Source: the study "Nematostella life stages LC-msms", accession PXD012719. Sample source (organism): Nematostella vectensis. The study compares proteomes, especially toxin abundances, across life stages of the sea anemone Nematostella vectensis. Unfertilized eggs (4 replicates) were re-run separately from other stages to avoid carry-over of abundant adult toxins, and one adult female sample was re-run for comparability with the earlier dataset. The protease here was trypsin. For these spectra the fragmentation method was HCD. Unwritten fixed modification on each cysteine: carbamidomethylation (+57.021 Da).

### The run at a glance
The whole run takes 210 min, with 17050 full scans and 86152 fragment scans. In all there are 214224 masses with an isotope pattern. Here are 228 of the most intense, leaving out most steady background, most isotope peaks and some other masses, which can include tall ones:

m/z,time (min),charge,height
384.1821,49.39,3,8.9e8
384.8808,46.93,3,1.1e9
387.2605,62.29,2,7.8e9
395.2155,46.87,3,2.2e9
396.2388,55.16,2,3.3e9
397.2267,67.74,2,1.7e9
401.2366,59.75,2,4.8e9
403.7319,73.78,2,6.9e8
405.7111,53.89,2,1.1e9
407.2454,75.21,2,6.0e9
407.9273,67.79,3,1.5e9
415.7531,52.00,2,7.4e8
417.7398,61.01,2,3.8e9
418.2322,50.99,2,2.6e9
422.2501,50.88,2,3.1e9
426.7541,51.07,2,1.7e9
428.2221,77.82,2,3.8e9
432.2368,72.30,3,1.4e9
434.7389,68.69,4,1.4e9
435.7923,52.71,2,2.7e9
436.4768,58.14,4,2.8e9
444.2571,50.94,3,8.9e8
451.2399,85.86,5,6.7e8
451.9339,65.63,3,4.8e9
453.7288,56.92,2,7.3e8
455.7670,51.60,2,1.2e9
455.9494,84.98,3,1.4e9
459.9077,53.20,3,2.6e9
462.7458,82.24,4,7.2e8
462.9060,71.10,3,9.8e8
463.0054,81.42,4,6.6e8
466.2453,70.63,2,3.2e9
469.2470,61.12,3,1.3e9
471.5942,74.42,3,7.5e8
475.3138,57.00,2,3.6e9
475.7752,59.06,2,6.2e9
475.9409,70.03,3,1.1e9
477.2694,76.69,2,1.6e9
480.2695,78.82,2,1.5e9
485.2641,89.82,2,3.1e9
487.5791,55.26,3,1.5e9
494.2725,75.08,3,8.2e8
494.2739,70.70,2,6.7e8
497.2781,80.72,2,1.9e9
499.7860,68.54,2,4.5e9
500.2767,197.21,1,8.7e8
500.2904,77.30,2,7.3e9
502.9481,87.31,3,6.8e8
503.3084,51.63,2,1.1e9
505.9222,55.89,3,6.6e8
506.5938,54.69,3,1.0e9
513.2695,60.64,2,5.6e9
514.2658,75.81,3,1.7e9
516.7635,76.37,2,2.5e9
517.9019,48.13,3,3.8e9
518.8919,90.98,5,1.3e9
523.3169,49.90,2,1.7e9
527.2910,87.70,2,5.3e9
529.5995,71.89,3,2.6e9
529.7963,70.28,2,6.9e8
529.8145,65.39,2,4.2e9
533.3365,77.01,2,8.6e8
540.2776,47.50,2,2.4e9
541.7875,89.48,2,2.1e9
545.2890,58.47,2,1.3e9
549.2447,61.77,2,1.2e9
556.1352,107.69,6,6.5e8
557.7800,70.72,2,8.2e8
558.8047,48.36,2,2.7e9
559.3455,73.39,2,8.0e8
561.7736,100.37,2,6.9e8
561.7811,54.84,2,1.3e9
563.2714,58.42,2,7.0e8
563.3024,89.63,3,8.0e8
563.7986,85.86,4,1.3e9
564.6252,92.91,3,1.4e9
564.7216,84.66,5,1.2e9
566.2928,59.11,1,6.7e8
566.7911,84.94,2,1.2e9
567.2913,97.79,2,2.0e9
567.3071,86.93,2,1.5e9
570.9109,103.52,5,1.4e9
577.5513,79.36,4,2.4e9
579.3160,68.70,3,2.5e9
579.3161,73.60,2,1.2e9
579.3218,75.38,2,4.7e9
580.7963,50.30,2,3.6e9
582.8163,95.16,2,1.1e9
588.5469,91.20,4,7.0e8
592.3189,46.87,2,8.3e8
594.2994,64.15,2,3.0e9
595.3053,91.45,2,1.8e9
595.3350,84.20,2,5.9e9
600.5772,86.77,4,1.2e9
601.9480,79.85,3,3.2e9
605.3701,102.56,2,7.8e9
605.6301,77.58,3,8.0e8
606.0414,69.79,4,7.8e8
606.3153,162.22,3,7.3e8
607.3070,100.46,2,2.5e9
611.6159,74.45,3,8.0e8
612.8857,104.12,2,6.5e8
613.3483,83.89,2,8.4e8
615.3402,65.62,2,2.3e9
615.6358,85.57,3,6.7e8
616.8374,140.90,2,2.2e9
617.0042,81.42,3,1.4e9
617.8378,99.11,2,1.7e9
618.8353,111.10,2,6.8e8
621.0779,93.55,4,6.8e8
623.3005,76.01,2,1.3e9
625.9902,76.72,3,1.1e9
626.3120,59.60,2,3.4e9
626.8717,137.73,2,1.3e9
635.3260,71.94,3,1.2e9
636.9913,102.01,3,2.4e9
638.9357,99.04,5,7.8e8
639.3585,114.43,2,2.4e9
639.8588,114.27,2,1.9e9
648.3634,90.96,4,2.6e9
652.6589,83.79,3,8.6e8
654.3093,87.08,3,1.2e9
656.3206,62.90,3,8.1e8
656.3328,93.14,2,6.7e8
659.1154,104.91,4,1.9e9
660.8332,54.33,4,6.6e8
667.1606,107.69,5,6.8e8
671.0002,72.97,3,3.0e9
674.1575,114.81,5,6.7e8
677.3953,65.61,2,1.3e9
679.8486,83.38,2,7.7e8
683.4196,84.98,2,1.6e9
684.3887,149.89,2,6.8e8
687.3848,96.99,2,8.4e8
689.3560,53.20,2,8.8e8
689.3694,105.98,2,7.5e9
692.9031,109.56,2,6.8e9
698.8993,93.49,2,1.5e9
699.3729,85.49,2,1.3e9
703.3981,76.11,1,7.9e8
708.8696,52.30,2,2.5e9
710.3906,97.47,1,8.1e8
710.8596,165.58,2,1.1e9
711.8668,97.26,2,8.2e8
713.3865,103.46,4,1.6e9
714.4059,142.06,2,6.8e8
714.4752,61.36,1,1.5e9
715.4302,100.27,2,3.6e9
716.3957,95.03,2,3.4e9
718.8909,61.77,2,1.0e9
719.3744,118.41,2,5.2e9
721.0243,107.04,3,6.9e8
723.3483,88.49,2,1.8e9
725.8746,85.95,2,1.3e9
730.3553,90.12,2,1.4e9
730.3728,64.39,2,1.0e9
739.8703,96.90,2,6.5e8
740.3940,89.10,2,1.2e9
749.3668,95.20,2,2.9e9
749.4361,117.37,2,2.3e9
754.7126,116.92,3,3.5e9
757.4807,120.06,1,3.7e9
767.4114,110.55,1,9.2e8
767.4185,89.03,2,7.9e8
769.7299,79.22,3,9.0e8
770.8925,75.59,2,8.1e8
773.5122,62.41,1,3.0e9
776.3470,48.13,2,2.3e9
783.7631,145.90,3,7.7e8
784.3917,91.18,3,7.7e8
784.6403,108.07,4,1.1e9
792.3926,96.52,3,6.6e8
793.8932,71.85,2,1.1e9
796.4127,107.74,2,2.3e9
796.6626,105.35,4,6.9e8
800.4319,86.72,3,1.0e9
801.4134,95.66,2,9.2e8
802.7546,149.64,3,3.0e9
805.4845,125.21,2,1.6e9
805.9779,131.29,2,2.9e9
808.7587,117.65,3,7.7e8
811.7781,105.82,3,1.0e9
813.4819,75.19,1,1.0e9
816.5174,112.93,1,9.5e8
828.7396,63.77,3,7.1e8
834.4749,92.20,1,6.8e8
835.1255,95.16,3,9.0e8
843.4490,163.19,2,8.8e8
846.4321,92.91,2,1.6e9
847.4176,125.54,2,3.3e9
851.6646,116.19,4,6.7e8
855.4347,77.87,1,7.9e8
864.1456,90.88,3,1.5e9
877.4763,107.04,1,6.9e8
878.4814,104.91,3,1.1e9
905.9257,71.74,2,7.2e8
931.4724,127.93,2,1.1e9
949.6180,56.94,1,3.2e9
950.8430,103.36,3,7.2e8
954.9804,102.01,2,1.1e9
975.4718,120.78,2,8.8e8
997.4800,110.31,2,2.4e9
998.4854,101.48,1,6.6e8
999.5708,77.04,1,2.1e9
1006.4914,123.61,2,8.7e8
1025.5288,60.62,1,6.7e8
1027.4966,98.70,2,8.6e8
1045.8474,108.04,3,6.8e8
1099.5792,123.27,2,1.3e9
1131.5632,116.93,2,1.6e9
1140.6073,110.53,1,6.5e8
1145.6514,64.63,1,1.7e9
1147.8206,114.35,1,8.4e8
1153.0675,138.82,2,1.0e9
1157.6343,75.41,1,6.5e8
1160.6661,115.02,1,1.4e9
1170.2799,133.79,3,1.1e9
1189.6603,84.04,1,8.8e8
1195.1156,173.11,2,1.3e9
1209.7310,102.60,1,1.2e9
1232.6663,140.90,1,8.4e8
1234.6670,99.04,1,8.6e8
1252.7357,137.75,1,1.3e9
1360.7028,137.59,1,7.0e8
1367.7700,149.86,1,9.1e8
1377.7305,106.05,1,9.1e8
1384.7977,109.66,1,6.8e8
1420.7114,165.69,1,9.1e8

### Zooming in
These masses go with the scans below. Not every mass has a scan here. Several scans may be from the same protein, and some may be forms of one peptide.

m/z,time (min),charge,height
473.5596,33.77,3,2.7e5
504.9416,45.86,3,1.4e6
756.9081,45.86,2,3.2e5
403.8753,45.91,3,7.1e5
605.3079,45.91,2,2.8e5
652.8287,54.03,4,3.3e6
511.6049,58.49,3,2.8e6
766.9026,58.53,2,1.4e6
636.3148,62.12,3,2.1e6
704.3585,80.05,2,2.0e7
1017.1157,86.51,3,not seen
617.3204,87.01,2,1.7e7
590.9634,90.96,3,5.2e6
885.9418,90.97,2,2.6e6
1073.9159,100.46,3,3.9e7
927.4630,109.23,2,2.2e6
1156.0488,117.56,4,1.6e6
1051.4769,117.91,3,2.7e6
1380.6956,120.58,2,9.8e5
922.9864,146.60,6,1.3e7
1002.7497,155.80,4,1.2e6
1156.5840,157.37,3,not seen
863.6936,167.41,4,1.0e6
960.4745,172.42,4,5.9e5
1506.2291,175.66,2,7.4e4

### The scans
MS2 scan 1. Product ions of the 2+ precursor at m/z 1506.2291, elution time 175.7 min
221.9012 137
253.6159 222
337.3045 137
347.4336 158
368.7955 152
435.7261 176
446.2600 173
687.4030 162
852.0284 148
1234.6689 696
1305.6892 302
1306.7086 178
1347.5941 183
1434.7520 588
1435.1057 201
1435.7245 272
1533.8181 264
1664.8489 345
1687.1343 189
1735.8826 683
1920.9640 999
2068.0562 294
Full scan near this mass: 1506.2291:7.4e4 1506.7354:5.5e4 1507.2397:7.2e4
Annotation:
446.2600 y4
687.4030 y6
1234.6689 y11
1305.6892 y12
1434.7520 y13
1533.8181 y14
1664.8489 y15
1735.8826 y16
1920.9640 y18
2068.0562 y19
1347.5941 b14
Candidate sequences:
1. GGQDLGDTSLFGQAMVEAGETFLQLAEVK (prob. 90%)
Protein: Endophilin-A (NEMVEDRAFT_v1g194841, A7SYP4)

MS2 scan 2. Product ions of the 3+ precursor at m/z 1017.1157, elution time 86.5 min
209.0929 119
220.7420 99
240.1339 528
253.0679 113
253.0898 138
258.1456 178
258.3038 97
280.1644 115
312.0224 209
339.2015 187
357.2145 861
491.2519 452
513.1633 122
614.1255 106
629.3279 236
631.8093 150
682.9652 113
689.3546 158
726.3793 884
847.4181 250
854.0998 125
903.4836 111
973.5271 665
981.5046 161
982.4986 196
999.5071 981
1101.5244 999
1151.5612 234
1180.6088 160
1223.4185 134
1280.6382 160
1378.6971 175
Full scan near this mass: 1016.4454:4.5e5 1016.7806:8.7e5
Annotation:
629.3279 y7
726.3793 y8
981.5046 y11
491.2519 y11++
1280.6382 y14
689.3546 y15++
1223.4185 b13-H2O
Candidate sequences:
1. FNDDDDSSSGGGSMPSLPTPTPSAPPPSSGGK with an M+3 precursor (prob. 60%)
2. other (prob. 40%)
Protein: Endophilin-A (NEMVEDRAFT_v1g194841, A7SYP4), if the peptide is right

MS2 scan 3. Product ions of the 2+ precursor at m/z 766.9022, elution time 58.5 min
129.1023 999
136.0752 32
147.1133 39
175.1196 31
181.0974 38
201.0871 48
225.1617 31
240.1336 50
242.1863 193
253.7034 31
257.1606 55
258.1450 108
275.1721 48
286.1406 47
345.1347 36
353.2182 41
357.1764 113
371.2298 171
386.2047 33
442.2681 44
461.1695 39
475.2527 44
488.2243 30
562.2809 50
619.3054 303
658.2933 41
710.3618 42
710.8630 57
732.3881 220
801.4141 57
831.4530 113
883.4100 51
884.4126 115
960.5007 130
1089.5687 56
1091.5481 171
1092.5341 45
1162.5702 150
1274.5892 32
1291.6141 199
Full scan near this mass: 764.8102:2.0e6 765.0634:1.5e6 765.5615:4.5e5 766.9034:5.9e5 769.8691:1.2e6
Annotation:
147.1133 y1
275.1721 y2
475.2527 y4
562.2809 y5
619.3054 y6
732.3881 y7
831.4530 y8
960.5007 y9
1091.5481 y10
1162.5702 y11
1291.6141 y12
710.3618 y13++
242.1863 b2
371.2298 b3
442.2681 b4
801.4141 b7
129.1023 y1-H2O
257.1606 y2-H2O
258.1450 y2-NH3
386.2047 y3-H2O
1274.5892 y12-NH3
225.1617 b2-NH3
353.2182 b3-H2O
201.0871 EA internal
461.1695 EAME internal
710.8630 y13++ isotope
Candidate sequences:
1. LKEAMEVIGSAEQK (prob. 99%)
Protein: Uncharacterized protein (NEMVEDRAFT_v1g240344, A7RS81)

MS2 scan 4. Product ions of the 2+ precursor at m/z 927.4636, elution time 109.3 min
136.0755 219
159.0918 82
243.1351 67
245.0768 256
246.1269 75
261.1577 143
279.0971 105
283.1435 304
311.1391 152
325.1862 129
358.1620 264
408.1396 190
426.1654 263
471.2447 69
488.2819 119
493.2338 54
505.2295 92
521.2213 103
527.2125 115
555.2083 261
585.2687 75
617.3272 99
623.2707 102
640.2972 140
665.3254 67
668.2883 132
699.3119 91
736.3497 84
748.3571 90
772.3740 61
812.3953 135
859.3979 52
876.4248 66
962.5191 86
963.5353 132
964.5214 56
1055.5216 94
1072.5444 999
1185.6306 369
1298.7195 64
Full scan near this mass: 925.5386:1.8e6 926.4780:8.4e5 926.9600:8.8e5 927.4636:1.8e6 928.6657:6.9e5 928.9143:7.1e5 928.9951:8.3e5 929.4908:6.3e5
Annotation:
261.1577 y2
488.2819 y4
617.3272 y5
876.4248 y7
1072.5444 y9
1185.6306 y10
1298.7195 y11
311.1391 b2
426.1654 b3
555.2083 b4
668.2883 b5
859.3979 y7-NH3
1055.5216 y9-NH3
283.1435 a2
527.2125 a4
640.2972 a5
243.1351 EI internal
245.0768 DE internal
279.0971 YD internal
325.1862 PVQ internal
358.1620 DEI internal
408.1396 YDE internal
471.2447 DEIL internal
521.2213 YDEI internal
585.2687 PVQME internal
699.3119 PVQMEN internal
136.0755 immonium Y
Candidate sequences:
1. FYDEILPVQMENINK with an M+1 precursor (prob. 99%)
Protein: GST C-terminal domain-containing protein (NEMVEDRAFT_v1g216187, A7SR89)

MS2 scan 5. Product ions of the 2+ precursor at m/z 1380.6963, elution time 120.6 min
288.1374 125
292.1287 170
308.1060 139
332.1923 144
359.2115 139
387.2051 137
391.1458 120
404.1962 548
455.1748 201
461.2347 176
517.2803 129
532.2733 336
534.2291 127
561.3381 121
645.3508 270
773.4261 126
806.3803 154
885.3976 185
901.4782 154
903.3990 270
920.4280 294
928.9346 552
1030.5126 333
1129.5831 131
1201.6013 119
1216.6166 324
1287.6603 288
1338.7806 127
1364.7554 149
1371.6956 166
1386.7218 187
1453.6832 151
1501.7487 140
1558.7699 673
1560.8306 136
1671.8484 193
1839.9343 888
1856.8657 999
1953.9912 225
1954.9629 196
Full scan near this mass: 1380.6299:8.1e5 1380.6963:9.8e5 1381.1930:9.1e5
Annotation:
332.1923 y3
461.2347 y4
532.2733 y5
645.3508 y6
901.4782 y8
1030.5126 y9
1129.5831 y10
1216.6166 y11
1287.6603 y12
1386.7218 y13
1501.7487 y14
1558.7699 y15
1671.8484 y16
1839.9343 y18
1953.9912 y19
288.1374 b3
387.2051 b4
806.3803 b7
920.4280 b8
1201.6013 b11
903.3990 b8-NH3
359.2115 a4
292.1287 YQ internal
534.2291 YQQN internal
Candidate sequences:
1. MVGVYQQNPALGDVASVEQQLAENAK with an M+1 precursor (prob. 99%)
Protein: Uncharacterized protein (NEMVEDRAFT_v1g160673, A7RMS6)

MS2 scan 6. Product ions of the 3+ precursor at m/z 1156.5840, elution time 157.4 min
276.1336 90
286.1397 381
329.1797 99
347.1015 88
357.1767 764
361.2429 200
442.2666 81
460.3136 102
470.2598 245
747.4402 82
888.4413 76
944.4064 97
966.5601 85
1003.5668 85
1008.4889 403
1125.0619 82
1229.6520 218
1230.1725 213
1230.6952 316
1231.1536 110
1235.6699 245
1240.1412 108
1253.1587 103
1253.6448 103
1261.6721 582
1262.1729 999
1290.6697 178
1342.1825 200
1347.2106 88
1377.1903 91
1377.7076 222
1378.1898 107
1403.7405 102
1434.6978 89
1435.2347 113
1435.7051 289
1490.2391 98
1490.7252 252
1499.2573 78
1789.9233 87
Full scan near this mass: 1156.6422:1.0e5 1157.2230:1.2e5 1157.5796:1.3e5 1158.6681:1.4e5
Annotation:
361.2429 y3
460.3136 y4
747.4402 y6
1230.6952 y11
1261.6721 y23++
1377.1903 y25++
1434.6978 y26++
286.1397 b3
357.1767 b4
470.2598 b5
944.4064 b9
1253.1587 y23-NH3++
1490.2391 y27-NH3++
329.1797 a4
442.2666 a5
347.1015 DAC internal
1262.1729 y23++ isotope
Candidate sequences:
1. GLDAIQDACPSLM[Oxidation]GSPEQVIHGIAEITWVLTK with an M+2 precursor (prob. 75%)
2. GLDAIQDACPSLM[Oxidation]GSPEQ[Deamidated]VIHGIAEITWVLTK with an M+1 precursor (prob. 10%)
3. other (prob. 15%)
Deamidation and a 13C precursor both add about 1 Da.
Protein: Uncharacterized protein (NEMVEDRAFT_v1g240344, A7RS81)

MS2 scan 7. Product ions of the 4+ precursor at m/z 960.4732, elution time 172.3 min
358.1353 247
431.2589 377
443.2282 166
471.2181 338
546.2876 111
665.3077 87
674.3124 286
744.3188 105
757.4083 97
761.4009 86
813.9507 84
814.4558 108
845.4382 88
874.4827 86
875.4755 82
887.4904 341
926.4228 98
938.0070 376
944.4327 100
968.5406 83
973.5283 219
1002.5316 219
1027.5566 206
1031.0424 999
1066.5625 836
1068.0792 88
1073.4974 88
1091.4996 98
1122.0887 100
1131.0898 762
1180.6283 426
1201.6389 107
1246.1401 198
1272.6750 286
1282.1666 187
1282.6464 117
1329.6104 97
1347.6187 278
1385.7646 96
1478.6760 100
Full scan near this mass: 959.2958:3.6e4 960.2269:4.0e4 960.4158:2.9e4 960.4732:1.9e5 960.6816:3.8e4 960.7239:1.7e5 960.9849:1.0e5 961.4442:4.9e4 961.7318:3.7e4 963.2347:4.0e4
Annotation:
431.2589 y4
546.2876 y5
845.4382 y8
973.5283 y9
1201.6389 y11
1272.6750 y12
1385.7646 y13
757.4083 y14++
813.9507 y15++
887.4904 y16++
938.0070 y17++
1002.5316 y18++
1031.0424 y19++
1066.5625 y20++
1131.0898 y21++
1180.6283 y22++
1246.1401 y23++
358.1353 b4
471.2181 b5
744.3188 b8
944.4327 b10
1091.4996 b11
1347.6187 b14
1478.6760 b15
1122.0887 y21-H2O++
926.4228 b10-H2O
1073.4974 b11-H2O
1329.6104 b14-H2O
814.4558 y15++ isotope
Candidate sequences:
1. GGQDLGDTSLFGQAMVEAGETFLQLAEVKDALDANVK with an M+1 precursor (prob. 99%)
Protein: Endophilin-A (NEMVEDRAFT_v1g194841, A7SYP4)

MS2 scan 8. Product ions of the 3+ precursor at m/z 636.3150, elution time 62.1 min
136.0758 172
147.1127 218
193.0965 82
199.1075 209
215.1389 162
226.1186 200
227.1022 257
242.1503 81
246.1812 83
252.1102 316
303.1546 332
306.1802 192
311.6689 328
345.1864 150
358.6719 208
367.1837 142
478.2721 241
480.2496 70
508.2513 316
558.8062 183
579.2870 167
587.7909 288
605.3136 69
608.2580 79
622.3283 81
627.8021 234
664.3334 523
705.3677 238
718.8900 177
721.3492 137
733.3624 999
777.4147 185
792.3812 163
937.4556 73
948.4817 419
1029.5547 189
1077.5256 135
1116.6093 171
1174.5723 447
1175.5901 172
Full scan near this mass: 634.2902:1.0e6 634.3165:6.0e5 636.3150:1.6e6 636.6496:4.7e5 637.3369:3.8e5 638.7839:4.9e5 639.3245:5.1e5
Annotation:
147.1127 y1
246.1812 y2
478.2721 y4
664.3334 y6
777.4147 y7
948.4817 y9
1077.5256 y10
1174.5723 y11
587.7909 y11++
345.1864 b3
508.2513 b4
303.1546 b5++
733.3624 b6
367.1837 b6++
358.6719 b6-NH3++
705.3677 a6
199.1075 PE-CO internal
226.1186 PQ internal
227.1022 PE internal
136.0758 immonium Y
Candidate sequences:
1. STRYPQPEGNLGETMVK (prob. 99%)
Protein: Endophilin-A (NEMVEDRAFT_v1g194841, A7SYP4)

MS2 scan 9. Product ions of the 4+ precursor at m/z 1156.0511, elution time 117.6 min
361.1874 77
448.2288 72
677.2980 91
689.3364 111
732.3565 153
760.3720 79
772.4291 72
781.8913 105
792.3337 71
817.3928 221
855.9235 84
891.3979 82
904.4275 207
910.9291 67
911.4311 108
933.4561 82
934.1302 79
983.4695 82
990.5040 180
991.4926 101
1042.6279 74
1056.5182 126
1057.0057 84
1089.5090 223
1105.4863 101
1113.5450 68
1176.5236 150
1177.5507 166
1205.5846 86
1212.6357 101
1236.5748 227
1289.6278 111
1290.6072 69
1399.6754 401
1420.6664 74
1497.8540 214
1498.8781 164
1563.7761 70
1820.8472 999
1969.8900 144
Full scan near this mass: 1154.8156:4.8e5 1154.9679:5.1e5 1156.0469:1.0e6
Annotation:
448.2288 y3
689.3364 y11++
1290.6072 y22++
1177.5507 b21++
911.4311 b16-H2O++
Candidate sequences:
1. CKILYDFQGTNEGELAVTQGEVLAVMEMDLDNSGWTRLCR with an M+2 precursor (prob. 60%)
2. other (prob. 40%)
Protein: Uncharacterized protein (NEMVEDRAFT_v1g160673, A7RMS6), if the peptide is right

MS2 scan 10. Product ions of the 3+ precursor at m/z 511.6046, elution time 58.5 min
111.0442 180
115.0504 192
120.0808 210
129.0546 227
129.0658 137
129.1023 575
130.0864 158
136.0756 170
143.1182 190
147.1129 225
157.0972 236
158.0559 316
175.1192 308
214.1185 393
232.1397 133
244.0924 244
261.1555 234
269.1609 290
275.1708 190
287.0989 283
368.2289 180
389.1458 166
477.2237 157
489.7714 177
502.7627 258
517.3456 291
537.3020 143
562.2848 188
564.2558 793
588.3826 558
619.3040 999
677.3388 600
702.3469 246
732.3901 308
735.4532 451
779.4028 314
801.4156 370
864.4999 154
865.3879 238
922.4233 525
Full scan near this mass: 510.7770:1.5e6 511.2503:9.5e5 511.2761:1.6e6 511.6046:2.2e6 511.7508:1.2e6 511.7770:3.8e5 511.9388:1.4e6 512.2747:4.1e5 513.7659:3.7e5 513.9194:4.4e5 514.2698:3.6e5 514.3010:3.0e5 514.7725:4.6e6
Same neutral mass as scan 3, at another charge and at about the same time. The peaks in common include that scan's b7, y1, y2, y5, y6 and y7.
Annotation:
147.1129 y1
275.1708 y2
562.2848 y5
619.3040 y6
732.3901 y7
702.3469 b6
801.4156 b7
129.1023 y1-H2O
130.0864 y1-NH3
Candidate sequences:
1. LKEAMEVIGSAEQK (prob. 90%)
Protein: Uncharacterized protein (NEMVEDRAFT_v1g240344, A7RS81)

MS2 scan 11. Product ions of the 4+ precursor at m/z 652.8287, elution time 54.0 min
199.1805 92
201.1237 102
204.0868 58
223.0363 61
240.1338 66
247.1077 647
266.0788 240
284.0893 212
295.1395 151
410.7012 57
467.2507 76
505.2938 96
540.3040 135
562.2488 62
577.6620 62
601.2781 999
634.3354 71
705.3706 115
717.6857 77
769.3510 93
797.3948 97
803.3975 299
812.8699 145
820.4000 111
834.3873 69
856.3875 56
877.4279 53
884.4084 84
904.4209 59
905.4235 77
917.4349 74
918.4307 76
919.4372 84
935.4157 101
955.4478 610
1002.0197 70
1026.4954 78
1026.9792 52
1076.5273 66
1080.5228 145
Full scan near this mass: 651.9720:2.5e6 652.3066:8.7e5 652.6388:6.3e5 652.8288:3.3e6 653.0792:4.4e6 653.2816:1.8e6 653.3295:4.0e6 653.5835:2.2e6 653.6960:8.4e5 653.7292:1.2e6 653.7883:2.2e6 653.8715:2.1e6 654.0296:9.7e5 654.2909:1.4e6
Annotation:
856.3875 y9
769.3510 y16++
812.8699 y17++
1026.4954 y21++
717.6857 y22+++
803.3975 y25+++
201.1237 b2
240.1338 b3-H2O
Candidate sequences:
1. SLGTVVADLKSPTSTSAHGESHGANGK (prob. 60%)
2. other (prob. 40%)
Protein: Uncharacterized protein (NEMVEDRAFT_v1g240344, A7RS81), if the peptide is right

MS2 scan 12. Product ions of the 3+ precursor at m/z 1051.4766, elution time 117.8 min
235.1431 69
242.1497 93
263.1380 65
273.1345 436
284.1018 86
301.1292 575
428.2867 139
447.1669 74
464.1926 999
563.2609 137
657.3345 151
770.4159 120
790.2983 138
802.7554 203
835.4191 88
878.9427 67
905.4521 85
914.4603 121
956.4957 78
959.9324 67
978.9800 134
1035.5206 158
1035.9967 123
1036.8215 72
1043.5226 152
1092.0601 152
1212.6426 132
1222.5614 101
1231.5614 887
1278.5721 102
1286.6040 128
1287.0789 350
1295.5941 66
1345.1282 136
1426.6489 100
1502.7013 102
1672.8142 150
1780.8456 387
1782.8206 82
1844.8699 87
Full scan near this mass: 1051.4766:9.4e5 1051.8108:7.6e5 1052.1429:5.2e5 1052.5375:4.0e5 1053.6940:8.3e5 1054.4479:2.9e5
Annotation:
657.3345 y6
770.4159 y7
956.4957 y8
1043.5226 y9
1502.7013 y13
1672.8142 y15
1844.8699 y17
1231.5614 y23++
1295.5941 y24++
1345.1282 y25++
1426.6489 y26++
301.1292 b2
464.1926 b3
563.2609 b4
1222.5614 y23-H2O++
1286.6040 y24-H2O++
1287.0789 y24-NH3++
284.1018 b2-NH3
447.1669 b3-NH3
273.1345 a2
235.1431 YV-CO internal
263.1380 YV internal
Candidate sequences:
1. NWYVQPSCATTGDGLCEGLSWLTANHKS (prob. 90%)
Protein: ADP-ribosylation factor 6 (NEMVEDRAFT_v1g236955, A7S616)

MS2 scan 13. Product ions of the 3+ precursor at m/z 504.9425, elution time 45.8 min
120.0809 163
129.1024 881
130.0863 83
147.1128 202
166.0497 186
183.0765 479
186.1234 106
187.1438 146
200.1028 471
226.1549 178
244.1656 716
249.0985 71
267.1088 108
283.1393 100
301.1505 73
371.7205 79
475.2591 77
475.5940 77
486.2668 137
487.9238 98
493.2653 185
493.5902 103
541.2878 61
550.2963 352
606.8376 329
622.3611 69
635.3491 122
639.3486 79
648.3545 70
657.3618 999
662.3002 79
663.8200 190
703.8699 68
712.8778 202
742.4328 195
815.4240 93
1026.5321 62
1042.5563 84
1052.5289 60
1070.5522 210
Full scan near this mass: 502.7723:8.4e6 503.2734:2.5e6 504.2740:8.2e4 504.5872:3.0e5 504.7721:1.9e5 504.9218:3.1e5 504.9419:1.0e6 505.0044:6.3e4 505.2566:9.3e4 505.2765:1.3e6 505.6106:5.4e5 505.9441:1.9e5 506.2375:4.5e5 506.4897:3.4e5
Annotation:
147.1128 y1
244.1656 y2
815.4240 y8
486.2668 y9++
550.2963 y10++
606.8376 y11++
657.3618 y12++
200.1028 b2
301.1505 b3
129.1024 y1-H2O
130.0863 y1-NH3
226.1549 y2-H2O
541.2878 y10-H2O++
648.3545 y12-H2O++
712.8778 y13-NH3++
183.0765 b2-NH3
283.1393 b3-H2O
Candidate sequences:
1. AQTIQRPGQSTTPK (prob. 99%)
Protein: Uncharacterized protein (NEMVEDRAFT_v1g160673, A7RMS6)

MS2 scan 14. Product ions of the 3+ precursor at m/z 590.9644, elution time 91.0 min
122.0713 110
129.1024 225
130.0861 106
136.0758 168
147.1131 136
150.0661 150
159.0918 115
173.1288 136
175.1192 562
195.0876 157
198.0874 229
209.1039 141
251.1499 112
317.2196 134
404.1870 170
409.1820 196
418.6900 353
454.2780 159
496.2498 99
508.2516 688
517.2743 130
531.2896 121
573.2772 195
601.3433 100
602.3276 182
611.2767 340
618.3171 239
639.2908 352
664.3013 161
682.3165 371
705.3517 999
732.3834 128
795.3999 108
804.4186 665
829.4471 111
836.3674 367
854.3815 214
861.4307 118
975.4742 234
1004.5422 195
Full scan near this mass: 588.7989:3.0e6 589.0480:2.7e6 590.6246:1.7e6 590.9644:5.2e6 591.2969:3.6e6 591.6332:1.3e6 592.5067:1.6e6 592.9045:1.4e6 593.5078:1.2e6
Annotation:
175.1192 y1
404.1870 y3
517.2743 y4
618.3171 y5
705.3517 y6
804.4186 y7
1004.5422 y9
209.1039 b2
409.1820 b4
508.2516 b5
639.2908 b6
854.3815 b8
836.3674 b8-H2O
418.6900 b8-H2O++
Candidate sequences:
1. HAAEVMQSLVSTLNDR (prob. 99%)
Protein: Endophilin-A (NEMVEDRAFT_v1g194841, A7SYP4)

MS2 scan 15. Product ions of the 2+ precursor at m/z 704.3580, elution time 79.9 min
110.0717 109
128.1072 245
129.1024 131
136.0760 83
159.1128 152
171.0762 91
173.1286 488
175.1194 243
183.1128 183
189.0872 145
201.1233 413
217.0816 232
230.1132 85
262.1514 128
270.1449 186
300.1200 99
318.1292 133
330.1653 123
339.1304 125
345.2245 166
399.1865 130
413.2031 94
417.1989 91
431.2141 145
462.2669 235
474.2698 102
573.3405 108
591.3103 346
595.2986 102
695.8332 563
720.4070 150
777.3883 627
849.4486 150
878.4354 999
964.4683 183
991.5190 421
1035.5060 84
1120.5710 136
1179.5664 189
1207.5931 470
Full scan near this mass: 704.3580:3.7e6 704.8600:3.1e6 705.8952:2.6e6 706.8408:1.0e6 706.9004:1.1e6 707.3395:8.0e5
Annotation:
175.1194 y1
262.1514 y2
462.2669 y4
591.3103 y5
777.3883 y6
878.4354 y7
991.5190 y8
1120.5710 y9
1207.5931 y10
201.1233 b2
417.1989 b4
431.2141 y7-NH3++
595.2986 y10-H2O++
183.1128 b2-H2O
270.1449 b3-H2O
399.1865 b4-H2O
173.1286 a2
171.0762 TS-H2O internal
189.0872 TS internal
217.0816 SE internal
300.1200 TSE-H2O internal
318.1292 TSE internal
330.1653 SEL internal
Candidate sequences:
1. VTSELTWETVSR (prob. 99%)
Protein: Uncharacterized protein (NEMVEDRAFT_v1g240344, A7RS81)

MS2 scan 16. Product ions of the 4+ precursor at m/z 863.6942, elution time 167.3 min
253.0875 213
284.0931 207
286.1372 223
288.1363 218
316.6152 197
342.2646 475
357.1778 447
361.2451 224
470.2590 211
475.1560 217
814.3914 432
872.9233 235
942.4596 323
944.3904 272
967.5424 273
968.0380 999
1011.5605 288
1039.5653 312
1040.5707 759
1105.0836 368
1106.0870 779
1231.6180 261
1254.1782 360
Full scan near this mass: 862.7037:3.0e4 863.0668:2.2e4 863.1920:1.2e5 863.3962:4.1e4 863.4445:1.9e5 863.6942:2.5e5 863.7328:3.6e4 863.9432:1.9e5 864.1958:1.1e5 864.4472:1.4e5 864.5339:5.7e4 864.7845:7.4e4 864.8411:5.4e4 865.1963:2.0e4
Annotation:
361.2451 y3
967.5424 y17++
1039.5653 y19++
1105.0836 y20++
286.1372 b3
357.1778 b4
470.2590 b5
475.1560 QDAC internal
968.0380 y17++ isotope
Candidate sequences:
1. GLDAIQDACPSLMGSPEQVIHGIAEITWVLTK with an M+2 precursor (prob. 60%)
2. other (prob. 40%)
Protein: Uncharacterized protein (NEMVEDRAFT_v1g240344, A7RS81), if the peptide is right

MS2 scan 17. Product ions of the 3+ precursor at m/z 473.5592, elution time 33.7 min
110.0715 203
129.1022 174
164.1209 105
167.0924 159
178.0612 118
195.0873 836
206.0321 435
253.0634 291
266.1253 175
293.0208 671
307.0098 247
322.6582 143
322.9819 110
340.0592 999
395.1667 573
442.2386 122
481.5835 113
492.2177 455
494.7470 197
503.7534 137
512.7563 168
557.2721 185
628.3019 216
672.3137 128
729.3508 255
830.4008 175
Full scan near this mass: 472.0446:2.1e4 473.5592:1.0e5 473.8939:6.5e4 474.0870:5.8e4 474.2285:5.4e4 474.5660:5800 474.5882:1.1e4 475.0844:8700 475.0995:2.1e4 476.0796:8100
Annotation:
442.2386 y4
557.2721 y5
628.3019 y6
729.3508 y7
830.4008 y8
512.7563 y10++
195.0873 b2
266.1253 b3
395.1667 b4
492.2177 b5
129.1022 y1-H2O
503.7534 y10-H2O++
672.3137 b7-H2O
167.0924 a2
110.0715 immonium H
Candidate sequences:
1. GHAEPPTTADTHGK (prob. 99%)
Protein: a variant or close relative of Uncharacterized protein (NEMVEDRAFT_v1g240344, A7RS81)

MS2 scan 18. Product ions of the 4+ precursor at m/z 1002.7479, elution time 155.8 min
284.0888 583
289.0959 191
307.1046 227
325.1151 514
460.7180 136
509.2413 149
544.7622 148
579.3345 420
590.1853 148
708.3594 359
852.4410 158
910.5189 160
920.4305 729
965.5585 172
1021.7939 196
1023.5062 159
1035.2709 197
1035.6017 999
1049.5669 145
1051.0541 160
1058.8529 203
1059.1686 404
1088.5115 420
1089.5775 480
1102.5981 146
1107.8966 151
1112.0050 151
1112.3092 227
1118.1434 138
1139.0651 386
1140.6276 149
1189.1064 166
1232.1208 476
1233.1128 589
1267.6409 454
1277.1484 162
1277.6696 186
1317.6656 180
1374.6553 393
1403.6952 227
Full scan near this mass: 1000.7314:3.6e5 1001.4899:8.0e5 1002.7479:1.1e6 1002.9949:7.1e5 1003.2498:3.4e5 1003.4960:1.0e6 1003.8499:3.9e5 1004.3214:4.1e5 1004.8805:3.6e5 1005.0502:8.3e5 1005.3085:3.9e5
Annotation:
708.3594 y6
1023.5062 y9
1139.0651 y20++
1232.1208 y22++
1267.6409 y23++
920.4305 b8
1088.5115 b10
Candidate sequences:
1. MVGVYQQNPALGDVASVEQQLAENAKELDTVGDELFK with an M+2 precursor (prob. 60%)
2. other (prob. 40%)
Protein: Uncharacterized protein (NEMVEDRAFT_v1g160673, A7RMS6), if the peptide is right

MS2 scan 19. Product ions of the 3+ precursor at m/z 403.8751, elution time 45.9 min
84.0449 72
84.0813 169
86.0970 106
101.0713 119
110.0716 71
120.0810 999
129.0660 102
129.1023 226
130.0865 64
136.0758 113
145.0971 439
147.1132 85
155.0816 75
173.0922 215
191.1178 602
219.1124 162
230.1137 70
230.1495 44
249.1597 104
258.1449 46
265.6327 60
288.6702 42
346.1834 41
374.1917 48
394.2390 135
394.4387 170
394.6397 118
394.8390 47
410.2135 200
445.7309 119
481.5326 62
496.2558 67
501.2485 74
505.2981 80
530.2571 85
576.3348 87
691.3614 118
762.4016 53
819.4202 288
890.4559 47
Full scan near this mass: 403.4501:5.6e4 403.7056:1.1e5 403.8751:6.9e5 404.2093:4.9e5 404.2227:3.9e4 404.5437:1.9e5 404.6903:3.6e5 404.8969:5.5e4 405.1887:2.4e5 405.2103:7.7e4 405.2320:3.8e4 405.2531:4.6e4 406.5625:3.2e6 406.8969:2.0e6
Annotation:
147.1132 y1
505.2981 y4
576.3348 y5
288.6702 y5++
691.3614 y6
346.1834 y6++
762.4016 y7
819.4202 y8
410.2135 y8++
890.4559 y9
445.7309 y9++
496.2558 y10++
219.1124 b2
129.1023 y1-H2O
130.0865 y1-NH3
258.1449 y2-H2O
501.2485 b6-H2O
191.1178 a2
101.0713 AG-CO internal
129.0660 AG internal
145.0971 TA-CO internal
155.0816 TA-H2O internal
173.0922 TA internal
230.1137 TAG internal
230.1495 TK internal
84.0449 immonium E-H2O
84.0813 immonium K-NH3
120.0810 immonium F
Candidate sequences:
1. AFTAGADATKEK (prob. 99%)
Protein: Uncharacterized protein (NEMVEDRAFT_v1g240344, A7RS81)

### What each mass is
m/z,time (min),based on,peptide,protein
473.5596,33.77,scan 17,GHAEPPTTADTHGK,a variant or close relative of Uncharacterized protein (A7RS81)
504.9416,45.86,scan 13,AQTIQRPGQSTTPK,Uncharacterized protein (A7RMS6)
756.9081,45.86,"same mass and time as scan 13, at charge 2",AQTIQRPGQSTTPK,Uncharacterized protein (A7RMS6)
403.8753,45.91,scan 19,AFTAGADATKEK,Uncharacterized protein (A7RS81)
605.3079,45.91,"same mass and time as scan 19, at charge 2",AFTAGADATKEK,Uncharacterized protein (A7RS81)
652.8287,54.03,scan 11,SLGTVVADLKSPTSTSAHGESHGANGK (uncertain),"Uncharacterized protein (A7RS81), if the peptide is right"
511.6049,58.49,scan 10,LKEAMEVIGSAEQK,Uncharacterized protein (A7RS81)
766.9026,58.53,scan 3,LKEAMEVIGSAEQK,Uncharacterized protein (A7RS81)
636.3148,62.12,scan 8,STRYPQPEGNLGETMVK,Endophilin-A (A7SYP4)
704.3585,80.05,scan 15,VTSELTWETVSR,Uncharacterized protein (A7RS81)
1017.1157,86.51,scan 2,FNDDDDSSSGGGSMPSLPTPTPSAPPPSSGGK with an M+3 precursor (uncertain),"Endophilin-A (A7SYP4), if the peptide is right"
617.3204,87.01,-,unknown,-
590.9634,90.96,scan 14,HAAEVMQSLVSTLNDR,Endophilin-A (A7SYP4)
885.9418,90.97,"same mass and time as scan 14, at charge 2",HAAEVMQSLVSTLNDR,Endophilin-A (A7SYP4)
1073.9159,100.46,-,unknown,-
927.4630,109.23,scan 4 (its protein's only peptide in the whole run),FYDEILPVQMENINK with an M+1 precursor,GST C-terminal domain-containing protein (A7SR89) (rests on one peptide)
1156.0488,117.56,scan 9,CKILYDFQGTNEGELAVTQGEVLAVMEMDLDNSGWTRLCR with an M+2 precursor (uncertain),"Uncharacterized protein (A7RMS6), if the peptide is right"
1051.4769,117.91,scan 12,NWYVQPSCATTGDGLCEGLSWLTANHKS,ADP-ribosylation factor 6 (A7S616)
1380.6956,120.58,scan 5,MVGVYQQNPALGDVASVEQQLAENAK with an M+1 precursor,Uncharacterized protein (A7RMS6)
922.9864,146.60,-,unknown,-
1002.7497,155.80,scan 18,MVGVYQQNPALGDVASVEQQLAENAKELDTVGDELFK with an M+2 precursor (uncertain),"Uncharacterized protein (A7RMS6), if the peptide is right"
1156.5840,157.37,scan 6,GLDAIQDACPSLM[Oxidation]GSPEQVIHGIAEITWVLTK with an M+2 precursor (uncertain),Uncharacterized protein (A7RS81)
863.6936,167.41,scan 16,GLDAIQDACPSLMGSPEQVIHGIAEITWVLTK with an M+2 precursor (uncertain),"Uncharacterized protein (A7RS81), if the peptide is right"
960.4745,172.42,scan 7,GGQDLGDTSLFGQAMVEAGETFLQLAEVKDALDANVK with an M+1 precursor,Endophilin-A (A7SYP4)
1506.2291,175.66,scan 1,GGQDLGDTSLFGQAMVEAGETFLQLAEVK,Endophilin-A (A7SYP4)

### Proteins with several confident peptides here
- Scans 1, 7, 8 and 14: 4 peptides of Endophilin-A (NEMVEDRAFT_v1g194841, A7SYP4). These scans cover residues 83-136 and 228-243 of its 348 residues. Scan 2 may belong here too.
- Scans 3, 6, 10, 15, 17 and 19: 5 peptides of Uncharacterized protein (NEMVEDRAFT_v1g240344, A7RS81) or of its close relatives. Scans 11 and 16 may belong here too.
- Scans 5 and 13: 2 peptides of Uncharacterized protein (NEMVEDRAFT_v1g160673, A7RMS6). These scans cover residues 288-301 and 363-388 of its 520 residues. Scans 9 and 18 may belong here too.